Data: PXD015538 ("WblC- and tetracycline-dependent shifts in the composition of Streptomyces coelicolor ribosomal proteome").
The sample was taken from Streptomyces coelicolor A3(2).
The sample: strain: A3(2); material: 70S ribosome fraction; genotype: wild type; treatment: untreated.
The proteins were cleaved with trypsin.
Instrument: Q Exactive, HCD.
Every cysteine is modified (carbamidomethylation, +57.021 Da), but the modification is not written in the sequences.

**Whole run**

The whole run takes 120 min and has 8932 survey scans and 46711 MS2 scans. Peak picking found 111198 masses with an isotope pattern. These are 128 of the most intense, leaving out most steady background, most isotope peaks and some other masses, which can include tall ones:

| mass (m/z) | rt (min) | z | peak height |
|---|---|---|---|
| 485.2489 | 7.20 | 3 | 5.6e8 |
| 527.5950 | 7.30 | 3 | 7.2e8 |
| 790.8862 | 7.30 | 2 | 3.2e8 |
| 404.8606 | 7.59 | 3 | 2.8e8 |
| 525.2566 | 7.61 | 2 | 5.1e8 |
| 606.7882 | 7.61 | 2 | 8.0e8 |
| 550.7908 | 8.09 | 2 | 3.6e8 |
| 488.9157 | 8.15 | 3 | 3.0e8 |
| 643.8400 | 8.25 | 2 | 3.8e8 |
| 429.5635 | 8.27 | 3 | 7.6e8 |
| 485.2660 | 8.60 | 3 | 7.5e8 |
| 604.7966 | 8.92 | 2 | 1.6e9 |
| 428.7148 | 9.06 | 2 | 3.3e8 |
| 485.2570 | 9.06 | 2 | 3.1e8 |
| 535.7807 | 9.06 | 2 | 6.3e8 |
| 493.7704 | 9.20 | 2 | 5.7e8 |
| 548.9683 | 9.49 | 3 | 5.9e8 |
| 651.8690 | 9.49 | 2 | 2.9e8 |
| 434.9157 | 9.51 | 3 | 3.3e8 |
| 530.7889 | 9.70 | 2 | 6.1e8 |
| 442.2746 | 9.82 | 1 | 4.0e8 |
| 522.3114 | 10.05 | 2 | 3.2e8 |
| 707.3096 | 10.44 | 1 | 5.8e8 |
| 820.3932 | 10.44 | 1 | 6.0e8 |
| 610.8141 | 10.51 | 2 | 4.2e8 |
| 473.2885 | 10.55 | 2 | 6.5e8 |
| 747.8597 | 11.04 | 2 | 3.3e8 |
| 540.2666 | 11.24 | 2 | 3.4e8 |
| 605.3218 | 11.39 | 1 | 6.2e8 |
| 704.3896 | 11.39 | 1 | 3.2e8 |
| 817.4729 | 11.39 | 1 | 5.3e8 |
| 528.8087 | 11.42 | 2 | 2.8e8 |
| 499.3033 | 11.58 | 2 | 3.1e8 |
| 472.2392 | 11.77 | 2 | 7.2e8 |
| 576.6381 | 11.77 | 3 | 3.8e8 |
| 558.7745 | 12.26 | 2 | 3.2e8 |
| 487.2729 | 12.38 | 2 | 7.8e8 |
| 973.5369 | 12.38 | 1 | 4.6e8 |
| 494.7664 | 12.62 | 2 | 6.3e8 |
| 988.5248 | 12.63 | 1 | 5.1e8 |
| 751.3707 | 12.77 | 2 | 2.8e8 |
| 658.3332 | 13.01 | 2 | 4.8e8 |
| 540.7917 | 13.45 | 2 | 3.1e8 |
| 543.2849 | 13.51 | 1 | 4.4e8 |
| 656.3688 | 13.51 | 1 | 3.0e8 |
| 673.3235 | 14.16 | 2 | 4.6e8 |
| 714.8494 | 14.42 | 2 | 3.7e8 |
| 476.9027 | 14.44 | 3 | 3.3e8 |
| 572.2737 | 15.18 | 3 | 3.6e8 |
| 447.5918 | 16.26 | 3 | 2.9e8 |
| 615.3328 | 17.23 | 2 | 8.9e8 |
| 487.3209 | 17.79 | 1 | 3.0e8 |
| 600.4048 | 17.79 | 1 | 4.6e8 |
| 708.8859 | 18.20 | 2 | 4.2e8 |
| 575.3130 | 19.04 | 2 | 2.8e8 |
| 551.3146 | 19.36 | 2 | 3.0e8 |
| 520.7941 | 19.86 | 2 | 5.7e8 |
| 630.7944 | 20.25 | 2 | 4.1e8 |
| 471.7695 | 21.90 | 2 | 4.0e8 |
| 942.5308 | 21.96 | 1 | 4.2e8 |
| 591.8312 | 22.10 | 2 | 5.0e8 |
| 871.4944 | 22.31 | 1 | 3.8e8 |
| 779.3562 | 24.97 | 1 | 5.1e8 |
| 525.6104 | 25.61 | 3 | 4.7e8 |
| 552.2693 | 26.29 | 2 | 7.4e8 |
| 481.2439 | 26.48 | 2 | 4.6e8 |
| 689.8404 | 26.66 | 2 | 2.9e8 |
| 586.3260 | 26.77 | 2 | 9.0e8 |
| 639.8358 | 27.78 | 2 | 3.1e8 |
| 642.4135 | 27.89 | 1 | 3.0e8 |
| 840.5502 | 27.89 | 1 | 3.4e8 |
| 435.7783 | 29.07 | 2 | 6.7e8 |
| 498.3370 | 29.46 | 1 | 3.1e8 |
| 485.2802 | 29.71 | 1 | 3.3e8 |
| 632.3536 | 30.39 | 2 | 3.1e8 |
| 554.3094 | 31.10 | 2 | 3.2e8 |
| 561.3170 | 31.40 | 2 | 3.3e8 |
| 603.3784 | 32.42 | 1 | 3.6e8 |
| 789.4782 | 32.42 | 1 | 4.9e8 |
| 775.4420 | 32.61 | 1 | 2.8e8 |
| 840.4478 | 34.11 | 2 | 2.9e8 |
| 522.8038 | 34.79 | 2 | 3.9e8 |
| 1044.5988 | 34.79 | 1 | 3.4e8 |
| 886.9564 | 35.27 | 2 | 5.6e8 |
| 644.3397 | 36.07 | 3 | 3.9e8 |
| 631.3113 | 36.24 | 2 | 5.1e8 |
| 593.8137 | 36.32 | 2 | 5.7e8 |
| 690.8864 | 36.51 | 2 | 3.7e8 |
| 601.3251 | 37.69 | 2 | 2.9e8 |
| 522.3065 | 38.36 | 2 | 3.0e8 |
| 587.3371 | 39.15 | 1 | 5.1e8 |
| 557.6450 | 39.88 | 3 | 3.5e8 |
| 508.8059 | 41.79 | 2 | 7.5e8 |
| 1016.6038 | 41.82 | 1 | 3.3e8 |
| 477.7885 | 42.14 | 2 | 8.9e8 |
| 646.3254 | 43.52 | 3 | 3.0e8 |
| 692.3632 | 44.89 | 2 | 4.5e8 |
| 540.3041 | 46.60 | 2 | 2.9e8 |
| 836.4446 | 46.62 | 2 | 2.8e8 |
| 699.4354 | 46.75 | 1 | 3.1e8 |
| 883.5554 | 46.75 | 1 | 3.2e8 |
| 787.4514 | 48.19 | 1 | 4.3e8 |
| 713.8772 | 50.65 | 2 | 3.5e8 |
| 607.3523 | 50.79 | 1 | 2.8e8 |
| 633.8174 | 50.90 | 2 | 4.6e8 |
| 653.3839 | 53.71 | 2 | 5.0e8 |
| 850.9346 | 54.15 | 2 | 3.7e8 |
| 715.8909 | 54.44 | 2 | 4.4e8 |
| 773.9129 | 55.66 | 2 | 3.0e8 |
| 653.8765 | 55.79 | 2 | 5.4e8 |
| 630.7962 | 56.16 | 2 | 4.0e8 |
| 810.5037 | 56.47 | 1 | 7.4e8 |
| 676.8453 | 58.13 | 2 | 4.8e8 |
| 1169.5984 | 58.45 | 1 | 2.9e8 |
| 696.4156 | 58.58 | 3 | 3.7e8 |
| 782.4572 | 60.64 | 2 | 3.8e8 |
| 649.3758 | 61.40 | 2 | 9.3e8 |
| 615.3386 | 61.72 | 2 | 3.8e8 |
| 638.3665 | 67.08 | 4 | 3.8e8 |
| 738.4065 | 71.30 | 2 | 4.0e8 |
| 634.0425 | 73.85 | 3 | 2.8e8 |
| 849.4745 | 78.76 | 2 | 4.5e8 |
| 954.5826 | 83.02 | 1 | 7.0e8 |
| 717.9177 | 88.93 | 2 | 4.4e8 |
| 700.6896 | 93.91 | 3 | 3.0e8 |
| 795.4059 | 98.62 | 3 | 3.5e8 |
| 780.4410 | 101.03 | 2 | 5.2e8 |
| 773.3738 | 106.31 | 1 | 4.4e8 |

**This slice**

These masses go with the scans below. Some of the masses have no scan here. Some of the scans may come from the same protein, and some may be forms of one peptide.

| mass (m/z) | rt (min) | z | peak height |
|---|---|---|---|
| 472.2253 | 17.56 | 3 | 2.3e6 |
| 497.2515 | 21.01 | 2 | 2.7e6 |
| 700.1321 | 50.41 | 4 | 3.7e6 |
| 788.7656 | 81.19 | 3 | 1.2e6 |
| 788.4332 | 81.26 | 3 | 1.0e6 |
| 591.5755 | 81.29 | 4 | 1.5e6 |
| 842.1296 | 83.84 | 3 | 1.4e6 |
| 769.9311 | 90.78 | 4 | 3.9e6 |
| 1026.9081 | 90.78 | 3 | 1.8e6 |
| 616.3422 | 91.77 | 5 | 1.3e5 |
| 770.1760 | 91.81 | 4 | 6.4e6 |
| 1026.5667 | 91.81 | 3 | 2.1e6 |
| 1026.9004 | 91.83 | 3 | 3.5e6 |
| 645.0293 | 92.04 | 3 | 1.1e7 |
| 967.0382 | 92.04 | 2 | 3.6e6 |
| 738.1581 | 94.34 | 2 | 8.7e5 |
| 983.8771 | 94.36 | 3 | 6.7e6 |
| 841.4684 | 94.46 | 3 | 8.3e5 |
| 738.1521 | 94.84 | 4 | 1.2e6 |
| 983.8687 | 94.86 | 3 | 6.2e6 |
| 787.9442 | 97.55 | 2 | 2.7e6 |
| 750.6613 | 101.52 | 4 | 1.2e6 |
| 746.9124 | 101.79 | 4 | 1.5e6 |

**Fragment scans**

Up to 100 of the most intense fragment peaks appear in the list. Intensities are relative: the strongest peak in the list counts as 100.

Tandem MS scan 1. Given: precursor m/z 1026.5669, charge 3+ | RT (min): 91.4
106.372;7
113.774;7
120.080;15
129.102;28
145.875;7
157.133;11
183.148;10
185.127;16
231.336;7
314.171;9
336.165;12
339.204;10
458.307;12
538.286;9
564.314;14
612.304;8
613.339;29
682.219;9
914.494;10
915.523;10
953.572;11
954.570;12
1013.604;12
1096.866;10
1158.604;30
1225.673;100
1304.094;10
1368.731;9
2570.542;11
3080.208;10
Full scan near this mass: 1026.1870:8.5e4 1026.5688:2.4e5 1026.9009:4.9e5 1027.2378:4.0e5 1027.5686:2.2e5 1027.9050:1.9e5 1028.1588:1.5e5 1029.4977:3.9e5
Shortlist: {"KLAQN[Deamidated]GVTTPFPIQAATIPDALAGKDILGR": "low, 55%"}
Protein: ATP-dependent RNA helicase (SCO4096, Q9RKJ0), if the peptide is right
Peak annotations: 1225.673 y12 | 1158.604 b11 | 613.339 b6 | 185.127 int(LA) | 120.080 immonium F | 458.307 y4 | 1013.604 y10 | 157.133 int(LA-CO) | 914.494 b9 | 1368.731 b13 | 538.286 b5-H2O

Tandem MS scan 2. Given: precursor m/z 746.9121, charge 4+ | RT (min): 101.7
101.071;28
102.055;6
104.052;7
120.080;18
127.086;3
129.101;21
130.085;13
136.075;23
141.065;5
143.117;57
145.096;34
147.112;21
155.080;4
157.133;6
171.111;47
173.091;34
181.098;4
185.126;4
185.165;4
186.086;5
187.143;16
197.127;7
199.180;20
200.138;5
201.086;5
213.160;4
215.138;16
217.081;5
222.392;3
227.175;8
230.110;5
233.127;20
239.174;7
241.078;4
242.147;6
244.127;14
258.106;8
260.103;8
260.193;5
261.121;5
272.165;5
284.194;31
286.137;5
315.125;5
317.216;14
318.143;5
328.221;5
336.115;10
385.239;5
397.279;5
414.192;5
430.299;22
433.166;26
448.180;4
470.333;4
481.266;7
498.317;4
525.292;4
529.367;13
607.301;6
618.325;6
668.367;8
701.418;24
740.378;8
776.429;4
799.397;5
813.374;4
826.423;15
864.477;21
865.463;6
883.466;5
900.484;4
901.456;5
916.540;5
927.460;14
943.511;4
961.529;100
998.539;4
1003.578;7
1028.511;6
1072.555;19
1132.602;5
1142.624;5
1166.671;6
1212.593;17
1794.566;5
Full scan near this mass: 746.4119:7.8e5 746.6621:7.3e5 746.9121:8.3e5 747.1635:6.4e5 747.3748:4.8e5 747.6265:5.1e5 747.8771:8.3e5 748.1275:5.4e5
Shortlist: {"AVILTPTRELAMQVADALQPYGDVLGLK as its M+2 isotope": "high, 90%"}
Protein: ATP-dependent RNA helicase (SCO4096, Q9RKJ0)
Peak annotations: 961.529 y9 | 143.117 a2 | 171.111 b2 | 284.194 b3 | 101.071 immonium Q | 433.166 int(PYGD) | 701.418 y7 | 136.075 immonium Y | 430.299 y4 | 147.112 y1 | 129.101 y1-H2O | 864.477 y8 | 199.180 int(IL-CO) | 233.127 int(PY-CO) | 1072.555 y10-NH3 | 215.138 int(LT) | 187.143 int(LT-CO) | 317.216 y3 | 529.367 y5 | 130.085 y1-NH3 | 336.115 int(YGD) | 227.175 int(IL) | 260.103 int(MQ) | 258.106 int(ADA) | 668.367 int(PTRELA) | 197.127 int(LT-H2O) | 481.266 y9^2 | 104.052 immonium M | 242.147 int(LQ) | 157.133 int(LA-CO) | 102.055 immonium E | 260.193 y2 | 318.143 int(PYG) | 397.279 b4 | 414.192 int(QVAD) | 1132.602 b21-H2O^2 | 261.121 int(PY) | 286.137 int(VAD) | 328.221 int(ILT) | 185.126 int(LA) | 943.511 y9-H2O | 900.484 y25^3 | 213.160 int(VI) | 185.165 int(VI-CO)

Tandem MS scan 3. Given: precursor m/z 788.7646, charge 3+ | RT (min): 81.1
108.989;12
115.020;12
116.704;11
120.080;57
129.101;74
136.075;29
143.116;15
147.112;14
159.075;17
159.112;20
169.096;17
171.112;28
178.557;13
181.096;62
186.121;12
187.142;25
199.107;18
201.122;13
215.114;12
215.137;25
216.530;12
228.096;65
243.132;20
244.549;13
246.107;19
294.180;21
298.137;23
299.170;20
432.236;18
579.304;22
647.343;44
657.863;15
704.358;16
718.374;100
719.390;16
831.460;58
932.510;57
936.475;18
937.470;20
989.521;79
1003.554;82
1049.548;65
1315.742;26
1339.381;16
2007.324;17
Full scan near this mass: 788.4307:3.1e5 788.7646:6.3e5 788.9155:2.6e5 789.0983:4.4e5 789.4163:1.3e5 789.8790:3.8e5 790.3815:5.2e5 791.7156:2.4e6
Shortlist: {"TGSGKTLSFGLPTLATLAGGRTEK as its M+1 isotope": "high, 90%"}
Protein: ATP-dependent RNA helicase (SCO4096, Q9RKJ0)
Peak annotations: 718.374 y7 | 1003.554 y10 | 129.101 y1-H2O | 1049.548 b11 | 228.096 b3-H2O | 181.096 int(PT-H2O) | 831.460 y8 | 120.080 immonium F | 932.510 y9 | 647.343 y6 | 171.112 int(GL) | 187.142 int(TL-CO) | 215.137 int(TL) | 299.170 int(LAGG) | 246.107 b3 | 199.107 int(PT) | 936.475 b10 | 159.075 b2 | 143.116 int(GL-CO) | 657.863 y13^2 | 147.112 y1 | 201.122 int(LS) | 186.121 int(GK)

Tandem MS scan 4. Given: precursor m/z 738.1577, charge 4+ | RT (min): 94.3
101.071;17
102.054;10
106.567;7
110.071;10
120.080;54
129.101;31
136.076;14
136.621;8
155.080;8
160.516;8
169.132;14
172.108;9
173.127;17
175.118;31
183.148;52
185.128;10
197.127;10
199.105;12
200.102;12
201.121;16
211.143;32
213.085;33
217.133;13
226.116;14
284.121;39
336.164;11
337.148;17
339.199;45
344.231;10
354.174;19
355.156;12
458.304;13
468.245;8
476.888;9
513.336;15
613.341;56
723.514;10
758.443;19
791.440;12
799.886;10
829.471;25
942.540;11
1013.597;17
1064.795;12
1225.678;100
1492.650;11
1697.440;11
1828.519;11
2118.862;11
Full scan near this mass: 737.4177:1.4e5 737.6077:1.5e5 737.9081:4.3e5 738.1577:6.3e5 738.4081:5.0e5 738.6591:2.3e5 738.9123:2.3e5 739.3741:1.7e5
Shortlist: {"LAQNGVTTPFPIQAATIPDALAGKDILGR as its M+1 isotope": "high, 85%", "LAQN[Deamidated]GVTTPFPIQAATIPDALAGKDILGR": "very low, 5%"}
Protein: ATP-dependent RNA helicase (SCO4096, Q9RKJ0)
Peak annotations (top candidate): 1225.678 y12 | 613.341 y12^2 | 120.080 immonium F | 339.199 int(PIQ) | 284.121 int(PDA) | 175.118 y1 | 829.471 y8 | 758.443 y7 | 1013.597 y10 | 101.071 immonium Q | 458.304 y4 | 791.440 y16^2 | 185.128 b2

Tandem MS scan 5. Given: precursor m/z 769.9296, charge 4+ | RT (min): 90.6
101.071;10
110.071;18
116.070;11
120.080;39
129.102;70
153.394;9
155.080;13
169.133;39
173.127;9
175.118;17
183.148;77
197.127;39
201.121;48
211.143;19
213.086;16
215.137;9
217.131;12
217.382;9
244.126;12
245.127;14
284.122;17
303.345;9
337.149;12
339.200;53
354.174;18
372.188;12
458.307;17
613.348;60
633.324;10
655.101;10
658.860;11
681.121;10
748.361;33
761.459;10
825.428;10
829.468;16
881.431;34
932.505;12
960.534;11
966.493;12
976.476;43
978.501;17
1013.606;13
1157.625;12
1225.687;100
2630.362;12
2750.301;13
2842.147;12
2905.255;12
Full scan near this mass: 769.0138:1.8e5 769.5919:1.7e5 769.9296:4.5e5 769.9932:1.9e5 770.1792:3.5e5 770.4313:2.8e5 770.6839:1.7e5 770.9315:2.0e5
Shortlist: {"KLAQNGVTTPFPIQAATIPDALAGKDILGR": "low, 60%"}
Protein: ATP-dependent RNA helicase (SCO4096, Q9RKJ0), if the peptide is right
Peak annotations: 1225.687 y12 | 613.348 y12^2 | 339.200 int(PIQ) | 120.080 immonium F | 284.122 int(PDA) | 175.118 y1 | 458.307 y4 | 1013.606 y10 | 372.188 int(NGVT) | 244.126 int(AAT) | 1157.625 b11 | 101.071 immonium Q

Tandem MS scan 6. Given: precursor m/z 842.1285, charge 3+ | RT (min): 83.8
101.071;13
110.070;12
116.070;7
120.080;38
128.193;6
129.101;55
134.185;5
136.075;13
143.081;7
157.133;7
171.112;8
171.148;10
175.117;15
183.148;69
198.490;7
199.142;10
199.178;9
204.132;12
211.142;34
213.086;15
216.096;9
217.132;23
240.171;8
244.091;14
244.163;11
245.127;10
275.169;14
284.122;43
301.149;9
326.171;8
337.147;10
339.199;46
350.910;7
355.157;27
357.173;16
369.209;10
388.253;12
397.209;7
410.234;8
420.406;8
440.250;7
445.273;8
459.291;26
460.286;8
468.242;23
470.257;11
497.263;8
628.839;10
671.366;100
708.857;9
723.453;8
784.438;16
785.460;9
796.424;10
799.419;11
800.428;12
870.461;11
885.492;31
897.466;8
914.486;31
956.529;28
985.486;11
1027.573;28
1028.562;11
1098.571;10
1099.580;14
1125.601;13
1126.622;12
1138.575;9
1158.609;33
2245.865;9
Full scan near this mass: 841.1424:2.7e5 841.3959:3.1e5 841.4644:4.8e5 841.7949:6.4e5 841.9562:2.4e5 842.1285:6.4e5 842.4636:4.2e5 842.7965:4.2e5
Shortlist: {"KLAQN[Deamidated]GVTTPFPIQAATIPDALAGK as its M+1 isotope": "high, 85%"}
Protein: ATP-dependent RNA helicase (SCO4096, Q9RKJ0)
Peak annotations: 671.366 y7 | 129.101 y1-H2O | 339.199 int(PIQ) | 284.122 int(PDA) | 120.080 immonium F | 1158.609 b11 | 885.492 y9 | 914.486 b9 | 1027.573 y11 | 956.529 y10 | 459.291 y5 | 468.242 int(PDALA) | 784.438 y8 | 275.169 y3 | 101.071 immonium Q | 204.132 y2 | 388.253 y4 | 870.461 b17^2 | 470.257 y10-NH3^2 | 796.424 b8-NH3 | 326.171 int(IPD) | 497.263 b10-H2O^2 | 410.234 int(PIQA) | 897.466 b9-NH3

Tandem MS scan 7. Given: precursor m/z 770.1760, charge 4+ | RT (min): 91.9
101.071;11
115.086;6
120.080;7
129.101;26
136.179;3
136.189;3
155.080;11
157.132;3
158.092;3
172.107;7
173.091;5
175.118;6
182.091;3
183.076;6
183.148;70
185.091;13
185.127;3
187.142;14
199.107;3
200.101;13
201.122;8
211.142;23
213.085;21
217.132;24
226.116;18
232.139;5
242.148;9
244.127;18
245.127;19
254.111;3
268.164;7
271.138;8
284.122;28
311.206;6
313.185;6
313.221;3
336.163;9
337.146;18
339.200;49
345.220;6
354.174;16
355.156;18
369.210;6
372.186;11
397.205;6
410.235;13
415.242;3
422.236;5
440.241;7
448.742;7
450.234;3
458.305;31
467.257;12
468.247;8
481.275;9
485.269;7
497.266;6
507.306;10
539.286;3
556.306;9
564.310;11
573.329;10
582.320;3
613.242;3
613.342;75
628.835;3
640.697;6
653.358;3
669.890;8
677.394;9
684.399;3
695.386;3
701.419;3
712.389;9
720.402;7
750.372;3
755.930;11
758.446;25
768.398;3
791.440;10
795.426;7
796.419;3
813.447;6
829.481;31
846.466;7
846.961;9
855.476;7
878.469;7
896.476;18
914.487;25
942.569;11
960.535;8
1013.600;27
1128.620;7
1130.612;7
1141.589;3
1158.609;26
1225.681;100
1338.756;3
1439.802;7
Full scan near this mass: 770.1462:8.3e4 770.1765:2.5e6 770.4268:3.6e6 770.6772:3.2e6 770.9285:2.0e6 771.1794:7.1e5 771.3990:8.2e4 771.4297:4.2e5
Shortlist: {"KLAQN[Deamidated]GVTTPFPIQAATIPDALAGKDILGR": "high, 90%", "KLAQ[Deamidated]NGVTTPFPIQAATIPDALAGKDILGR": "very low, 5%"}
Protein: ATP-dependent RNA helicase (SCO4096, Q9RKJ0)
Peak annotations (top candidate): 1225.681 y12 | 613.342 y12^2 | 183.148 int(PI-CO) | 339.200 int(PIQ) | 829.481 y8 | 458.305 y4 | 284.122 int(PDA) | 1013.600 y10 | 1158.609 b11 | 914.487 b9 | 758.446 y7 | 217.132 int(PF-CO) | 211.142 int(PI) | 213.085 int(PD) | 245.127 int(PF) | 244.127 int(KD) | 896.476 b9-H2O | 410.235 int(PIQA) | 200.101 int(AQ) | 185.091 int(PD-CO) | 372.186 int(QAAT) | 155.080 int(AT-H2O) | 101.071 immonium Q | 755.930 y15^2 | 942.569 y9 | 573.329 y5 | 507.306 y10^2 | 791.440 y16^2 | 242.148 int(IQ) | 556.306 b5 | 712.389 b7 | 846.961 y17-NH3^2 | 481.275 int(PIQAA) | 201.122 int(VT) | 271.138 int(QAA) | 960.535 y19^2 | 669.890 y13^2 | 855.476 y17^2 | 720.402 y14^2 | 172.107 int(AQ-CO) | 448.742 b9-H2O^2 | 846.466 y17-H2O^2 | 1439.802 y14 | 120.080 immonium F | 795.426 b8-H2O | 1130.612 a11 | 1128.620 y11 | 175.118 y1 | 345.220 y3 | 813.447 b8 | 397.205 int(IPDA) | 313.185 int(LAQ) | 497.266 b10-H2O^2 | 640.697 y19^3 | 173.091 int(AT) | 232.139 y2 | 199.107 int(TP) | 684.399 y6-NH3 | 539.286 b5-NH3 | 185.127 int(LA) | 1338.756 y13 | 701.419 y6 | 582.320 int(PIQAAT) | 313.221 b3 | 157.132 int(LA-CO) | 415.242 y8^2 | 1141.589 b11-NH3 | 158.092 y1-NH3 | 796.419 b8-NH3

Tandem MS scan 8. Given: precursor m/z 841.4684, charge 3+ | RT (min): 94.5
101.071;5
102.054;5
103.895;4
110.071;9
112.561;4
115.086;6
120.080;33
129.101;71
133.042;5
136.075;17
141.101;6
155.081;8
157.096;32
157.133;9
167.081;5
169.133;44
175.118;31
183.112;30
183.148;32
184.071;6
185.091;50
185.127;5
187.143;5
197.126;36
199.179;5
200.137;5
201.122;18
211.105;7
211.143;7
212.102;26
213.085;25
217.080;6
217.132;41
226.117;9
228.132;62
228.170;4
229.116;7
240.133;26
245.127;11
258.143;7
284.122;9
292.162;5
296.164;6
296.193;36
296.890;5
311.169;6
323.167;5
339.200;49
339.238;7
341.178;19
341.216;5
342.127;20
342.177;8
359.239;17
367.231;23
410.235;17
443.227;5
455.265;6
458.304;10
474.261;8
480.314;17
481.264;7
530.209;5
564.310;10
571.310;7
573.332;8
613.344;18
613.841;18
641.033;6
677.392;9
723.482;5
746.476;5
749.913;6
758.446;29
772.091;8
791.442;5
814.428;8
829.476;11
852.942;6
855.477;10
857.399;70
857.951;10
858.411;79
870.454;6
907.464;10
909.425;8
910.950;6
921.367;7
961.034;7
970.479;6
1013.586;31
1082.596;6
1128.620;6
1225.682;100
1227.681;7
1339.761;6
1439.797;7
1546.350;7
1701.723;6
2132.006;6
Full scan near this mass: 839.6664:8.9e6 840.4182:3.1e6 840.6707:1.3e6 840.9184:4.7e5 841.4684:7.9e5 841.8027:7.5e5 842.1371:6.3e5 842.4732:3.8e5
Relative to scan 7, this peptide measures about 555.29 Da lighter. Shared peaks include scan 7's y8, y10, y11, y12, y12^2, y14, y16^2 and y17^2. Shifted by that mass: that scan's b7 to 157.096 (b2 here).
Shortlist: {"GVTTPFPIQAATIPDALAGKDILGR": "very high, 99%"}
Protein: ATP-dependent RNA helicase (SCO4096, Q9RKJ0)
Peak annotations: 1225.682 y12 | 129.101 a2 | 339.200 int(PIQ) | 120.080 immonium F | 157.096 b2 | 1013.586 y10 | 175.118 y1 | 758.446 y7 | 240.133 b3-H2O | 341.178 b4-H2O | 613.841 y12^2 iso1 | 613.344 y12^2 | 410.235 int(PIQA) | 829.476 y8 | 458.304 y4 | 855.477 y17^2 | 284.122 int(PDA) | 573.332 y5 | 342.177 int(PFP) | 258.143 b3 | 1439.797 y14 | 1082.596 y21^2 | 455.265 int(PFPI) | 1128.620 y11 | 101.071 immonium Q | 791.442 y16^2 | 443.227 int(TPFP)

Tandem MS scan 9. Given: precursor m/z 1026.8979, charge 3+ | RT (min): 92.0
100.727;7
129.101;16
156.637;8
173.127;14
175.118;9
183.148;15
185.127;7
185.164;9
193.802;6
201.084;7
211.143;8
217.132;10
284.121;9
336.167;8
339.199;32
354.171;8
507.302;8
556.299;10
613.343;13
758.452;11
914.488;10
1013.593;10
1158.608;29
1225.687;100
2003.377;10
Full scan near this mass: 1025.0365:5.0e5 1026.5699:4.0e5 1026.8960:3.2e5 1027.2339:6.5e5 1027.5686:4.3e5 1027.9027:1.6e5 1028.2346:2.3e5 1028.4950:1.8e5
Shortlist: {"KLAQN[Deamidated]GVTTPFPIQAATIPDALAGKDILGR as its M+1 isotope": "low, 55%"}
Protein: ATP-dependent RNA helicase (SCO4096, Q9RKJ0), if the peptide is right
Peak annotations: 1225.687 y12 | 339.199 int(PIQ) | 1158.608 b11 | 183.148 int(PI-CO) | 613.343 y12^2 | 758.452 y7 | 556.299 b5 | 914.488 b9 | 1013.593 y10 | 284.121 int(PDA) | 175.118 y1 | 507.302 y10^2 | 211.143 int(PI) | 185.127 int(LA)

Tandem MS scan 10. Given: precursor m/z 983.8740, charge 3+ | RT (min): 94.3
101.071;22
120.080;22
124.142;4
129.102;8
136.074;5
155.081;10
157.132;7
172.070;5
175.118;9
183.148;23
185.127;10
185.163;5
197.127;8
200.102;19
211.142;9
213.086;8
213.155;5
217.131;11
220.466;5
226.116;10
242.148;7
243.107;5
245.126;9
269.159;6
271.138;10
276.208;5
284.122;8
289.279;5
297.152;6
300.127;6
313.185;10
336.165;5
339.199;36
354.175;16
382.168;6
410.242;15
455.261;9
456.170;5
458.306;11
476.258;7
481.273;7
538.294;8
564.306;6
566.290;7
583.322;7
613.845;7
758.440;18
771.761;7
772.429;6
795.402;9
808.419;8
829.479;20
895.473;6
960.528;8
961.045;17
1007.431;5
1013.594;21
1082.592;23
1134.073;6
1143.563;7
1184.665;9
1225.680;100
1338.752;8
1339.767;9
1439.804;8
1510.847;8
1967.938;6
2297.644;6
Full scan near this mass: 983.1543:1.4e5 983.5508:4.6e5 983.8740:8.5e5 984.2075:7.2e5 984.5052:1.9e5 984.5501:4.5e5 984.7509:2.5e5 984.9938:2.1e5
Shortlist: {"LAQNGVTTPFPIQAATIPDALAGKDILGR as its M+1 isotope": "high, 85%"}
Protein: ATP-dependent RNA helicase (SCO4096, Q9RKJ0)
Peak annotations: 1225.680 y12 | 339.199 int(PIQ) | 1082.592 y21^2 | 120.080 immonium F | 101.071 immonium Q | 1013.594 y10 | 829.479 y8 | 758.440 y7 | 458.306 y4 | 313.185 b3 | 271.138 int(NGV) | 185.127 b2 | 175.118 y1 | 1339.767 y13 iso1 | 455.261 int(PFPI) | 1510.847 y15 | 1439.804 y14 | 1338.752 y13 | 284.122 int(PDA) | 960.528 y19^2 | 583.322 b6 | 566.290 b6-NH3 | 157.132 a2 | 242.148 int(LAG) | 481.273 int(PIQAA) | 300.127 int(QNG)

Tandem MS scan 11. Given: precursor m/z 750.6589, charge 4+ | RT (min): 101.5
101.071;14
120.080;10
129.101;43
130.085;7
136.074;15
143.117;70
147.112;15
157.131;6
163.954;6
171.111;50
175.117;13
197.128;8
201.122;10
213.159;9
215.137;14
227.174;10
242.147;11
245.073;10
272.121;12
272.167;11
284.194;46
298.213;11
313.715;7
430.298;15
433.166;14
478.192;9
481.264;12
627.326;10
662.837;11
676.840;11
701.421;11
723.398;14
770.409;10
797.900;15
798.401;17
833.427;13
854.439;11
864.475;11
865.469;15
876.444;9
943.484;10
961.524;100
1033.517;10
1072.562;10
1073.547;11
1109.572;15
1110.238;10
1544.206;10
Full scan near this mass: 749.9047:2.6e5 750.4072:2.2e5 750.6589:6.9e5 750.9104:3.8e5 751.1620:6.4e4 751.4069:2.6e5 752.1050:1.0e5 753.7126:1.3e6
Shortlist: {"AVILTPTRELAM[Oxidation]QVADALQPYGDVLGLK as its M+1 isotope": "high, 85%"}
Protein: ATP-dependent RNA helicase (SCO4096, Q9RKJ0)
Peak annotations: 961.524 y9 | 143.117 a2 | 171.111 b2 | 284.194 b3 | 129.101 y1-H2O | 136.074 immonium Y | 430.298 y4 | 147.112 y1 | 101.071 immonium Q | 215.137 int(LT) | 433.166 int(PYGD) | 481.264 y9^2 | 272.121 int(GDV) | 864.475 y8 | 242.147 int(LQ) | 1072.562 y10-NH3 | 227.174 int(IL) | 213.159 int(VI) | 197.128 int(LT-H2O) | 130.085 y1-NH3

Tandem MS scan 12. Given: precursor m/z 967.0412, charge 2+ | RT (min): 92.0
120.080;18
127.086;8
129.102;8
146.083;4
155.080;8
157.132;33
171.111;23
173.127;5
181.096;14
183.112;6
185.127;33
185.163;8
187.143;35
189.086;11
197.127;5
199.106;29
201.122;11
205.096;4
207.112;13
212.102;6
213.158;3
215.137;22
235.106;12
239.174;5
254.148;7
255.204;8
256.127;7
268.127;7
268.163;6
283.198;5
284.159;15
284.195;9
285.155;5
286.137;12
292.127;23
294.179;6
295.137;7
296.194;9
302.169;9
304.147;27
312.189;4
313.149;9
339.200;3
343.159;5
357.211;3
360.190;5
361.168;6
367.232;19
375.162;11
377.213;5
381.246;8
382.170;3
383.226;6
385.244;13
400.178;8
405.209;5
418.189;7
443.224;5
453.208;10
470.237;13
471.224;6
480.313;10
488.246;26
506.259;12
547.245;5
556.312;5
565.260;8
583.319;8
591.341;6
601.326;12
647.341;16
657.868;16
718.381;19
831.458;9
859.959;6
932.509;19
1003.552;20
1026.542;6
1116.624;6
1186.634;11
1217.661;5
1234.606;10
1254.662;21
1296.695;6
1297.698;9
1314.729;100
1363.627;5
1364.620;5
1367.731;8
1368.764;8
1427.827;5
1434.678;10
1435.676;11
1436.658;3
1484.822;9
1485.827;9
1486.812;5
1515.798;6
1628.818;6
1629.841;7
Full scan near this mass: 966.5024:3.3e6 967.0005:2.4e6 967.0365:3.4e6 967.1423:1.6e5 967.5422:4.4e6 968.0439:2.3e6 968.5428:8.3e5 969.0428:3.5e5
Shortlist: {"TLSFGLPTLATLAGGRTEK": "high, 90%"}
Protein: ATP-dependent RNA helicase (SCO4096, Q9RKJ0)
Peak annotations: 1314.729 y13 | 187.143 a2 | 488.246 b5-H2O | 292.127 int(SFG) | 215.137 b2 | 1003.552 y10 | 932.509 y9 | 718.381 y7 | 120.080 immonium F | 657.868 y13^2 | 647.341 y6 | 284.159 b3-H2O | 506.259 b5 | 601.326 b6-H2O | 302.169 b3 | 831.458 y8 | 1485.827 y15 iso1 | 1484.822 y15 | 1297.698 y13-NH3 | 129.102 y1-H2O | 268.163 int(GLP) | 294.179 int(LPT-H2O) | 859.959 y17^2 | 1296.695 y13-H2O | 383.226 int(PTLA) | 1116.624 y11 | 197.127 b2-H2O | 405.209 int(LSFG) | 1217.661 y12 | 1427.827 y14 | 312.189 int(LPT) | 357.211 int(ATLA)
Apparently also in the isolation window: AIVTLAEGDRIDIFGGPTS [z=2] - 185.127 b2 | 284.195 b3 | 304.147 y3 | 361.168 y4 | 385.244 b4 | 418.189 y5 | 565.260 y6 | 1254.662 b12 | 1434.678 y14

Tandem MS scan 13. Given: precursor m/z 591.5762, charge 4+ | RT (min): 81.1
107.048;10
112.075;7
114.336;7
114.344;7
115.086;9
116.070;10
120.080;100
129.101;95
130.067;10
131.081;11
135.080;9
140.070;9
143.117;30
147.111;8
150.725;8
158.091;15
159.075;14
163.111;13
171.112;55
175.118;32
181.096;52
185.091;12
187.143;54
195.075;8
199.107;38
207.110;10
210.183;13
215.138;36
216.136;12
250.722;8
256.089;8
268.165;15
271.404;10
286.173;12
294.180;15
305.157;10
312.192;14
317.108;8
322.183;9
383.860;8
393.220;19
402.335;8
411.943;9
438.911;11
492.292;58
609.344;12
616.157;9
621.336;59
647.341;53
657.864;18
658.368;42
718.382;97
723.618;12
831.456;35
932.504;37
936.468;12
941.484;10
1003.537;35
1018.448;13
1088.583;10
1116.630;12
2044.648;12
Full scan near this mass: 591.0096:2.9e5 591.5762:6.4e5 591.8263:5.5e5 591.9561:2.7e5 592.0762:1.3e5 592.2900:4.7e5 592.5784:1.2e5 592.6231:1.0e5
Compared with scan 12, the neutral mass is about 430.21 Da heavier. Recurring here: scan 12's y6, y7, y8, y9, y10, y11 and y13^2. Moved by the same mass: that scan's b5 to 936.468 (b10 here).
Shortlist: {"TGSGKTLSFGLPTLATLAGGRTEK": "high, 90%"}
Protein: ATP-dependent RNA helicase (SCO4096, Q9RKJ0)
Peak annotations: 120.080 immonium F | 718.382 y7 | 129.101 y1-H2O | 647.341 y6 | 932.504 y9 | 831.456 y8 | 1003.537 y10 | 657.864 y13^2 | 268.165 int(GLP) | 159.075 b2 | 936.468 b10 | 286.173 int(TLA) | 609.344 y12^2 | 1116.630 y11 | 131.081 a2 | 438.911 y13^3 | 207.110 b5-H2O^2 | 130.067 y2-NH3^2 | 147.111 y1

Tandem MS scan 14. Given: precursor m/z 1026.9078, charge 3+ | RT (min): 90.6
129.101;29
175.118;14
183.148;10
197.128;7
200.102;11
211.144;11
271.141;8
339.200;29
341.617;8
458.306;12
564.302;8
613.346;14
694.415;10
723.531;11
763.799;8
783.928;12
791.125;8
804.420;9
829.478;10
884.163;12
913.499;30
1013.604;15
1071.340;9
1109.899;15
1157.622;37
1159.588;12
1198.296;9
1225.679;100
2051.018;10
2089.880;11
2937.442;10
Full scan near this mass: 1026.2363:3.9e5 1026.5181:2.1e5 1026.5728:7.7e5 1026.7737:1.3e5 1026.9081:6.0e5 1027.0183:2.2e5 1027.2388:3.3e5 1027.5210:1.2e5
Shortlist: {"KLAQNGVTTPFPIQAATIPDALAGKDILGR as its M+2 isotope": "high, 90%"}
Protein: ATP-dependent RNA helicase (SCO4096, Q9RKJ0)
Peak annotations: 1225.679 y12 | 1157.622 b11 | 913.499 b9 | 339.200 int(PIQ) | 1013.604 y10 | 175.118 y1 | 613.346 y12^2 | 783.928 b15^2 | 458.306 y4 | 200.102 int(AQ) | 211.144 int(PI) | 183.148 int(PI-CO) | 829.478 y8

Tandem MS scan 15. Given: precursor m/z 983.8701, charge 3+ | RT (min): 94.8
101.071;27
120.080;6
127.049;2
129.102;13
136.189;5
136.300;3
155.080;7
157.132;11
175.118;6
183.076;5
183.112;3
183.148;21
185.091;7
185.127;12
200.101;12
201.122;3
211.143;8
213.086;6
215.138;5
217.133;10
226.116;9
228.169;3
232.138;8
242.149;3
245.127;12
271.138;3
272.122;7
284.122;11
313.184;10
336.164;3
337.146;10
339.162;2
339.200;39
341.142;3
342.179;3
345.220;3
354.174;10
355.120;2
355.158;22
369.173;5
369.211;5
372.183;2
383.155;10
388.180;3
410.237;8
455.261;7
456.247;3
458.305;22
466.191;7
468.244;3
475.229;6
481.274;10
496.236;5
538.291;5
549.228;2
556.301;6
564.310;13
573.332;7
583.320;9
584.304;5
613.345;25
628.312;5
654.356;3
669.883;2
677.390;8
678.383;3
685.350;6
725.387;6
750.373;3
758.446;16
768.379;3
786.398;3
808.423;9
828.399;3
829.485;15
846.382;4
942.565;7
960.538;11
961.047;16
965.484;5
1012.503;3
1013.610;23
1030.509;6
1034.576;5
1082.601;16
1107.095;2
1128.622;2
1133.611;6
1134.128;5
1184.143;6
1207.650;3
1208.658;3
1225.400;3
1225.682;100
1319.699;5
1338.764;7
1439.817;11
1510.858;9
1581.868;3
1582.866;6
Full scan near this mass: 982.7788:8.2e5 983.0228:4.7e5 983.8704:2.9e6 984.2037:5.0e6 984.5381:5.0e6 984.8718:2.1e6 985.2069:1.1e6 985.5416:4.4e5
Compared with scan 7, this peptide measures about 128.09 Da lighter. The peaks in common include that scan's y10, y11, y12, y12^2, y13, y13^2, y14 and y19^2. Moved by the same mass: that scan's b3 to 185.127 (b2 here), b7 to 584.304 (b6 here), b8 to 685.350 (b7 here), b9 to 786.398 (b8 here), b11 to 1030.509 (b10 here).
Shortlist: {"LAQN[Deamidated]GVTTPFPIQAATIPDALAGKDILGR": "high, 95%"}
Protein: ATP-dependent RNA helicase (SCO4096, Q9RKJ0)
Peak annotations: 1225.682 y12 | 339.200 int(PIQ) | 101.071 immonium Q | 613.345 y12^2 | 1013.610 y10 | 458.305 y4 | 183.148 int(PI-CO) | 1082.601 y21^2 | 758.446 y7 | 961.047 y19^2 iso1 | 829.485 y8 | 245.127 int(PF) | 185.127 b2 | 200.101 int(AQ) | 960.538 y19^2 | 1439.817 y14 | 157.132 a2 | 284.122 int(PDA) | 313.184 b3 | 217.133 int(PF-CO) | 481.274 int(PIQAA) | 583.320 int(PFPIQ) | 1510.858 y15 | 410.237 int(PIQA) | 232.138 y2 | 211.143 int(PI) | 1338.764 y13 | 455.261 int(PFPI) | 185.091 int(PD-CO) | 573.332 y5 | 272.122 int(N[Deamidated]GV) | 942.565 y9 | 685.350 b7 | 120.080 immonium F | 213.086 int(PD) | 556.301 y5-NH3 | 175.118 y1 | 1030.509 b10 | 584.304 b6 | 215.138 int(TI) | 654.356 int(PFPIQA) | 271.138 int(QAA) | 201.122 int(VT) | 786.398 b8 | 345.220 y3 | 768.379 b8-H2O | 1581.868 y16 | 468.244 int(PDALA) | 242.149 int(IQ) | 342.179 int(PFP) | 1208.658 y12-NH3 | 183.112 int(VT-H2O) | 1207.650 y12-H2O | 1012.503 b10-H2O | 1128.622 y11 | 669.883 y13^2 | 372.183 int(QAAT)

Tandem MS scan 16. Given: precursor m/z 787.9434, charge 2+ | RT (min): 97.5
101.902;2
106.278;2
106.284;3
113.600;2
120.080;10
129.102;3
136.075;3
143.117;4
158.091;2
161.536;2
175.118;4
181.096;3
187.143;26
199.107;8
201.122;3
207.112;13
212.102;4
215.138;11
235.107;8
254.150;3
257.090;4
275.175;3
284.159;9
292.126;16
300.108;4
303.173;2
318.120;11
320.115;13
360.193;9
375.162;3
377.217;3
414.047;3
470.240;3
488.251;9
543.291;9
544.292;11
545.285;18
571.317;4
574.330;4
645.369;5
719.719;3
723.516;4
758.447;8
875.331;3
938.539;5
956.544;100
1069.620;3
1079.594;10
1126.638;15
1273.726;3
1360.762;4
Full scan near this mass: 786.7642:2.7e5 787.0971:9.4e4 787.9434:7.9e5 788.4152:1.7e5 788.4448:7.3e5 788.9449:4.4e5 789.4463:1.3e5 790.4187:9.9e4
Against scan 12, the neutral mass is about 358.20 Da lighter. The peaks in common include that scan's b2. Moved by the same mass: that scan's y7 to 360.193 (y4 here), y10 to 645.369 (y7 here), y13 to 956.544 (y10 here), y14 to 1069.620 (y11 here), y15 to 1126.638 (y12 here).
Shortlist: {"TLSFGLPTLATLAGGR": "very high, 99%"}
Protein: ATP-dependent RNA helicase (SCO4096, Q9RKJ0)
Peak annotations: 956.544 y10 | 187.143 a2 | 292.126 int(SFG) | 1126.638 y12 | 207.112 int(SF-CO) | 215.138 b2 | 120.080 immonium F | 284.159 b3-H2O | 360.193 y4 | 488.251 b5-H2O | 235.107 int(SF) | 758.447 y8 | 199.107 int(PT) | 938.539 y10-H2O | 645.369 y7 | 175.118 y1 | 574.330 y6 | 1360.762 y14 | 1069.620 y11 | 1273.726 y13 | 181.096 int(PT-H2O) | 201.122 int(LS) | 158.091 y1-NH3

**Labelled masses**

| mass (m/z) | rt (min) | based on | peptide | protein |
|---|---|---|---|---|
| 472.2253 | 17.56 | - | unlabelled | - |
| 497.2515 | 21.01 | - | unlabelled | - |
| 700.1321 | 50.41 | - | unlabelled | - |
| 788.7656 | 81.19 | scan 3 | TGSGKTLSFGLPTLATLAGGRTEK as its M+1 isotope | ATP-dependent RNA helicase (Q9RKJ0) |
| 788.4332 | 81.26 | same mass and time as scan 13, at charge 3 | TGSGKTLSFGLPTLATLAGGRTEK | ATP-dependent RNA helicase (Q9RKJ0) |
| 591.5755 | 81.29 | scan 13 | TGSGKTLSFGLPTLATLAGGRTEK | ATP-dependent RNA helicase (Q9RKJ0) |
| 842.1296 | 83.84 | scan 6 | KLAQN[Deamidated]GVTTPFPIQAATIPDALAGK as its M+1 isotope | ATP-dependent RNA helicase (Q9RKJ0) |
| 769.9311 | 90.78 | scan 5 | KLAQNGVTTPFPIQAATIPDALAGKDILGR (uncertain) | ATP-dependent RNA helicase (Q9RKJ0), if the peptide is right |
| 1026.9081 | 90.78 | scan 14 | KLAQNGVTTPFPIQAATIPDALAGKDILGR as its M+2 isotope | ATP-dependent RNA helicase (Q9RKJ0) |
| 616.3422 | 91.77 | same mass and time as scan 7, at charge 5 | KLAQN[Deamidated]GVTTPFPIQAATIPDALAGKDILGR (site uncertain) | ATP-dependent RNA helicase (Q9RKJ0) |
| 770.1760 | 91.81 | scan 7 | KLAQN[Deamidated]GVTTPFPIQAATIPDALAGKDILGR (site uncertain) | ATP-dependent RNA helicase (Q9RKJ0) |
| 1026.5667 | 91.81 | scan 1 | KLAQN[Deamidated]GVTTPFPIQAATIPDALAGKDILGR (uncertain) | ATP-dependent RNA helicase (Q9RKJ0), if the peptide is right |
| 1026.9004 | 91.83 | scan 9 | KLAQN[Deamidated]GVTTPFPIQAATIPDALAGKDILGR as its M+1 isotope (uncertain) | ATP-dependent RNA helicase (Q9RKJ0), if the peptide is right |
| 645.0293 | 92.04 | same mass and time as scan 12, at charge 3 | TLSFGLPTLATLAGGRTEK | ATP-dependent RNA helicase (Q9RKJ0) |
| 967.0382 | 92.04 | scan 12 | TLSFGLPTLATLAGGRTEK | ATP-dependent RNA helicase (Q9RKJ0) |
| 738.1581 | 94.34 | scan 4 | LAQNGVTTPFPIQAATIPDALAGKDILGR as its M+1 isotope | ATP-dependent RNA helicase (Q9RKJ0) |
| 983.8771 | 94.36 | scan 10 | LAQNGVTTPFPIQAATIPDALAGKDILGR as its M+1 isotope | ATP-dependent RNA helicase (Q9RKJ0) |
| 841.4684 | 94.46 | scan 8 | GVTTPFPIQAATIPDALAGKDILGR | ATP-dependent RNA helicase (Q9RKJ0) |
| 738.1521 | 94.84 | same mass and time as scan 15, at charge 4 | LAQN[Deamidated]GVTTPFPIQAATIPDALAGKDILGR | ATP-dependent RNA helicase (Q9RKJ0) |
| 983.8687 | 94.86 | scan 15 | LAQN[Deamidated]GVTTPFPIQAATIPDALAGKDILGR | ATP-dependent RNA helicase (Q9RKJ0) |
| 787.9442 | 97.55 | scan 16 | TLSFGLPTLATLAGGR | ATP-dependent RNA helicase (Q9RKJ0) |
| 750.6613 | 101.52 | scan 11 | AVILTPTRELAM[Oxidation]QVADALQPYGDVLGLK as its M+1 isotope | ATP-dependent RNA helicase (Q9RKJ0) |
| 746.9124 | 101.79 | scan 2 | AVILTPTRELAMQVADALQPYGDVLGLK as its M+2 isotope | ATP-dependent RNA helicase (Q9RKJ0) |

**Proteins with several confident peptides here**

- Scans 2, 3, 4, 6, 7, 8, 10, 11, 12, 13, 14, 15 and 16: 8 peptides of ATP-dependent RNA helicase (SCO4096, Q9RKJ0). These scans cover residues 75-104, 107-130 and 135-162 of its 740 residues. Scans 1, 5 and 9 may belong here too.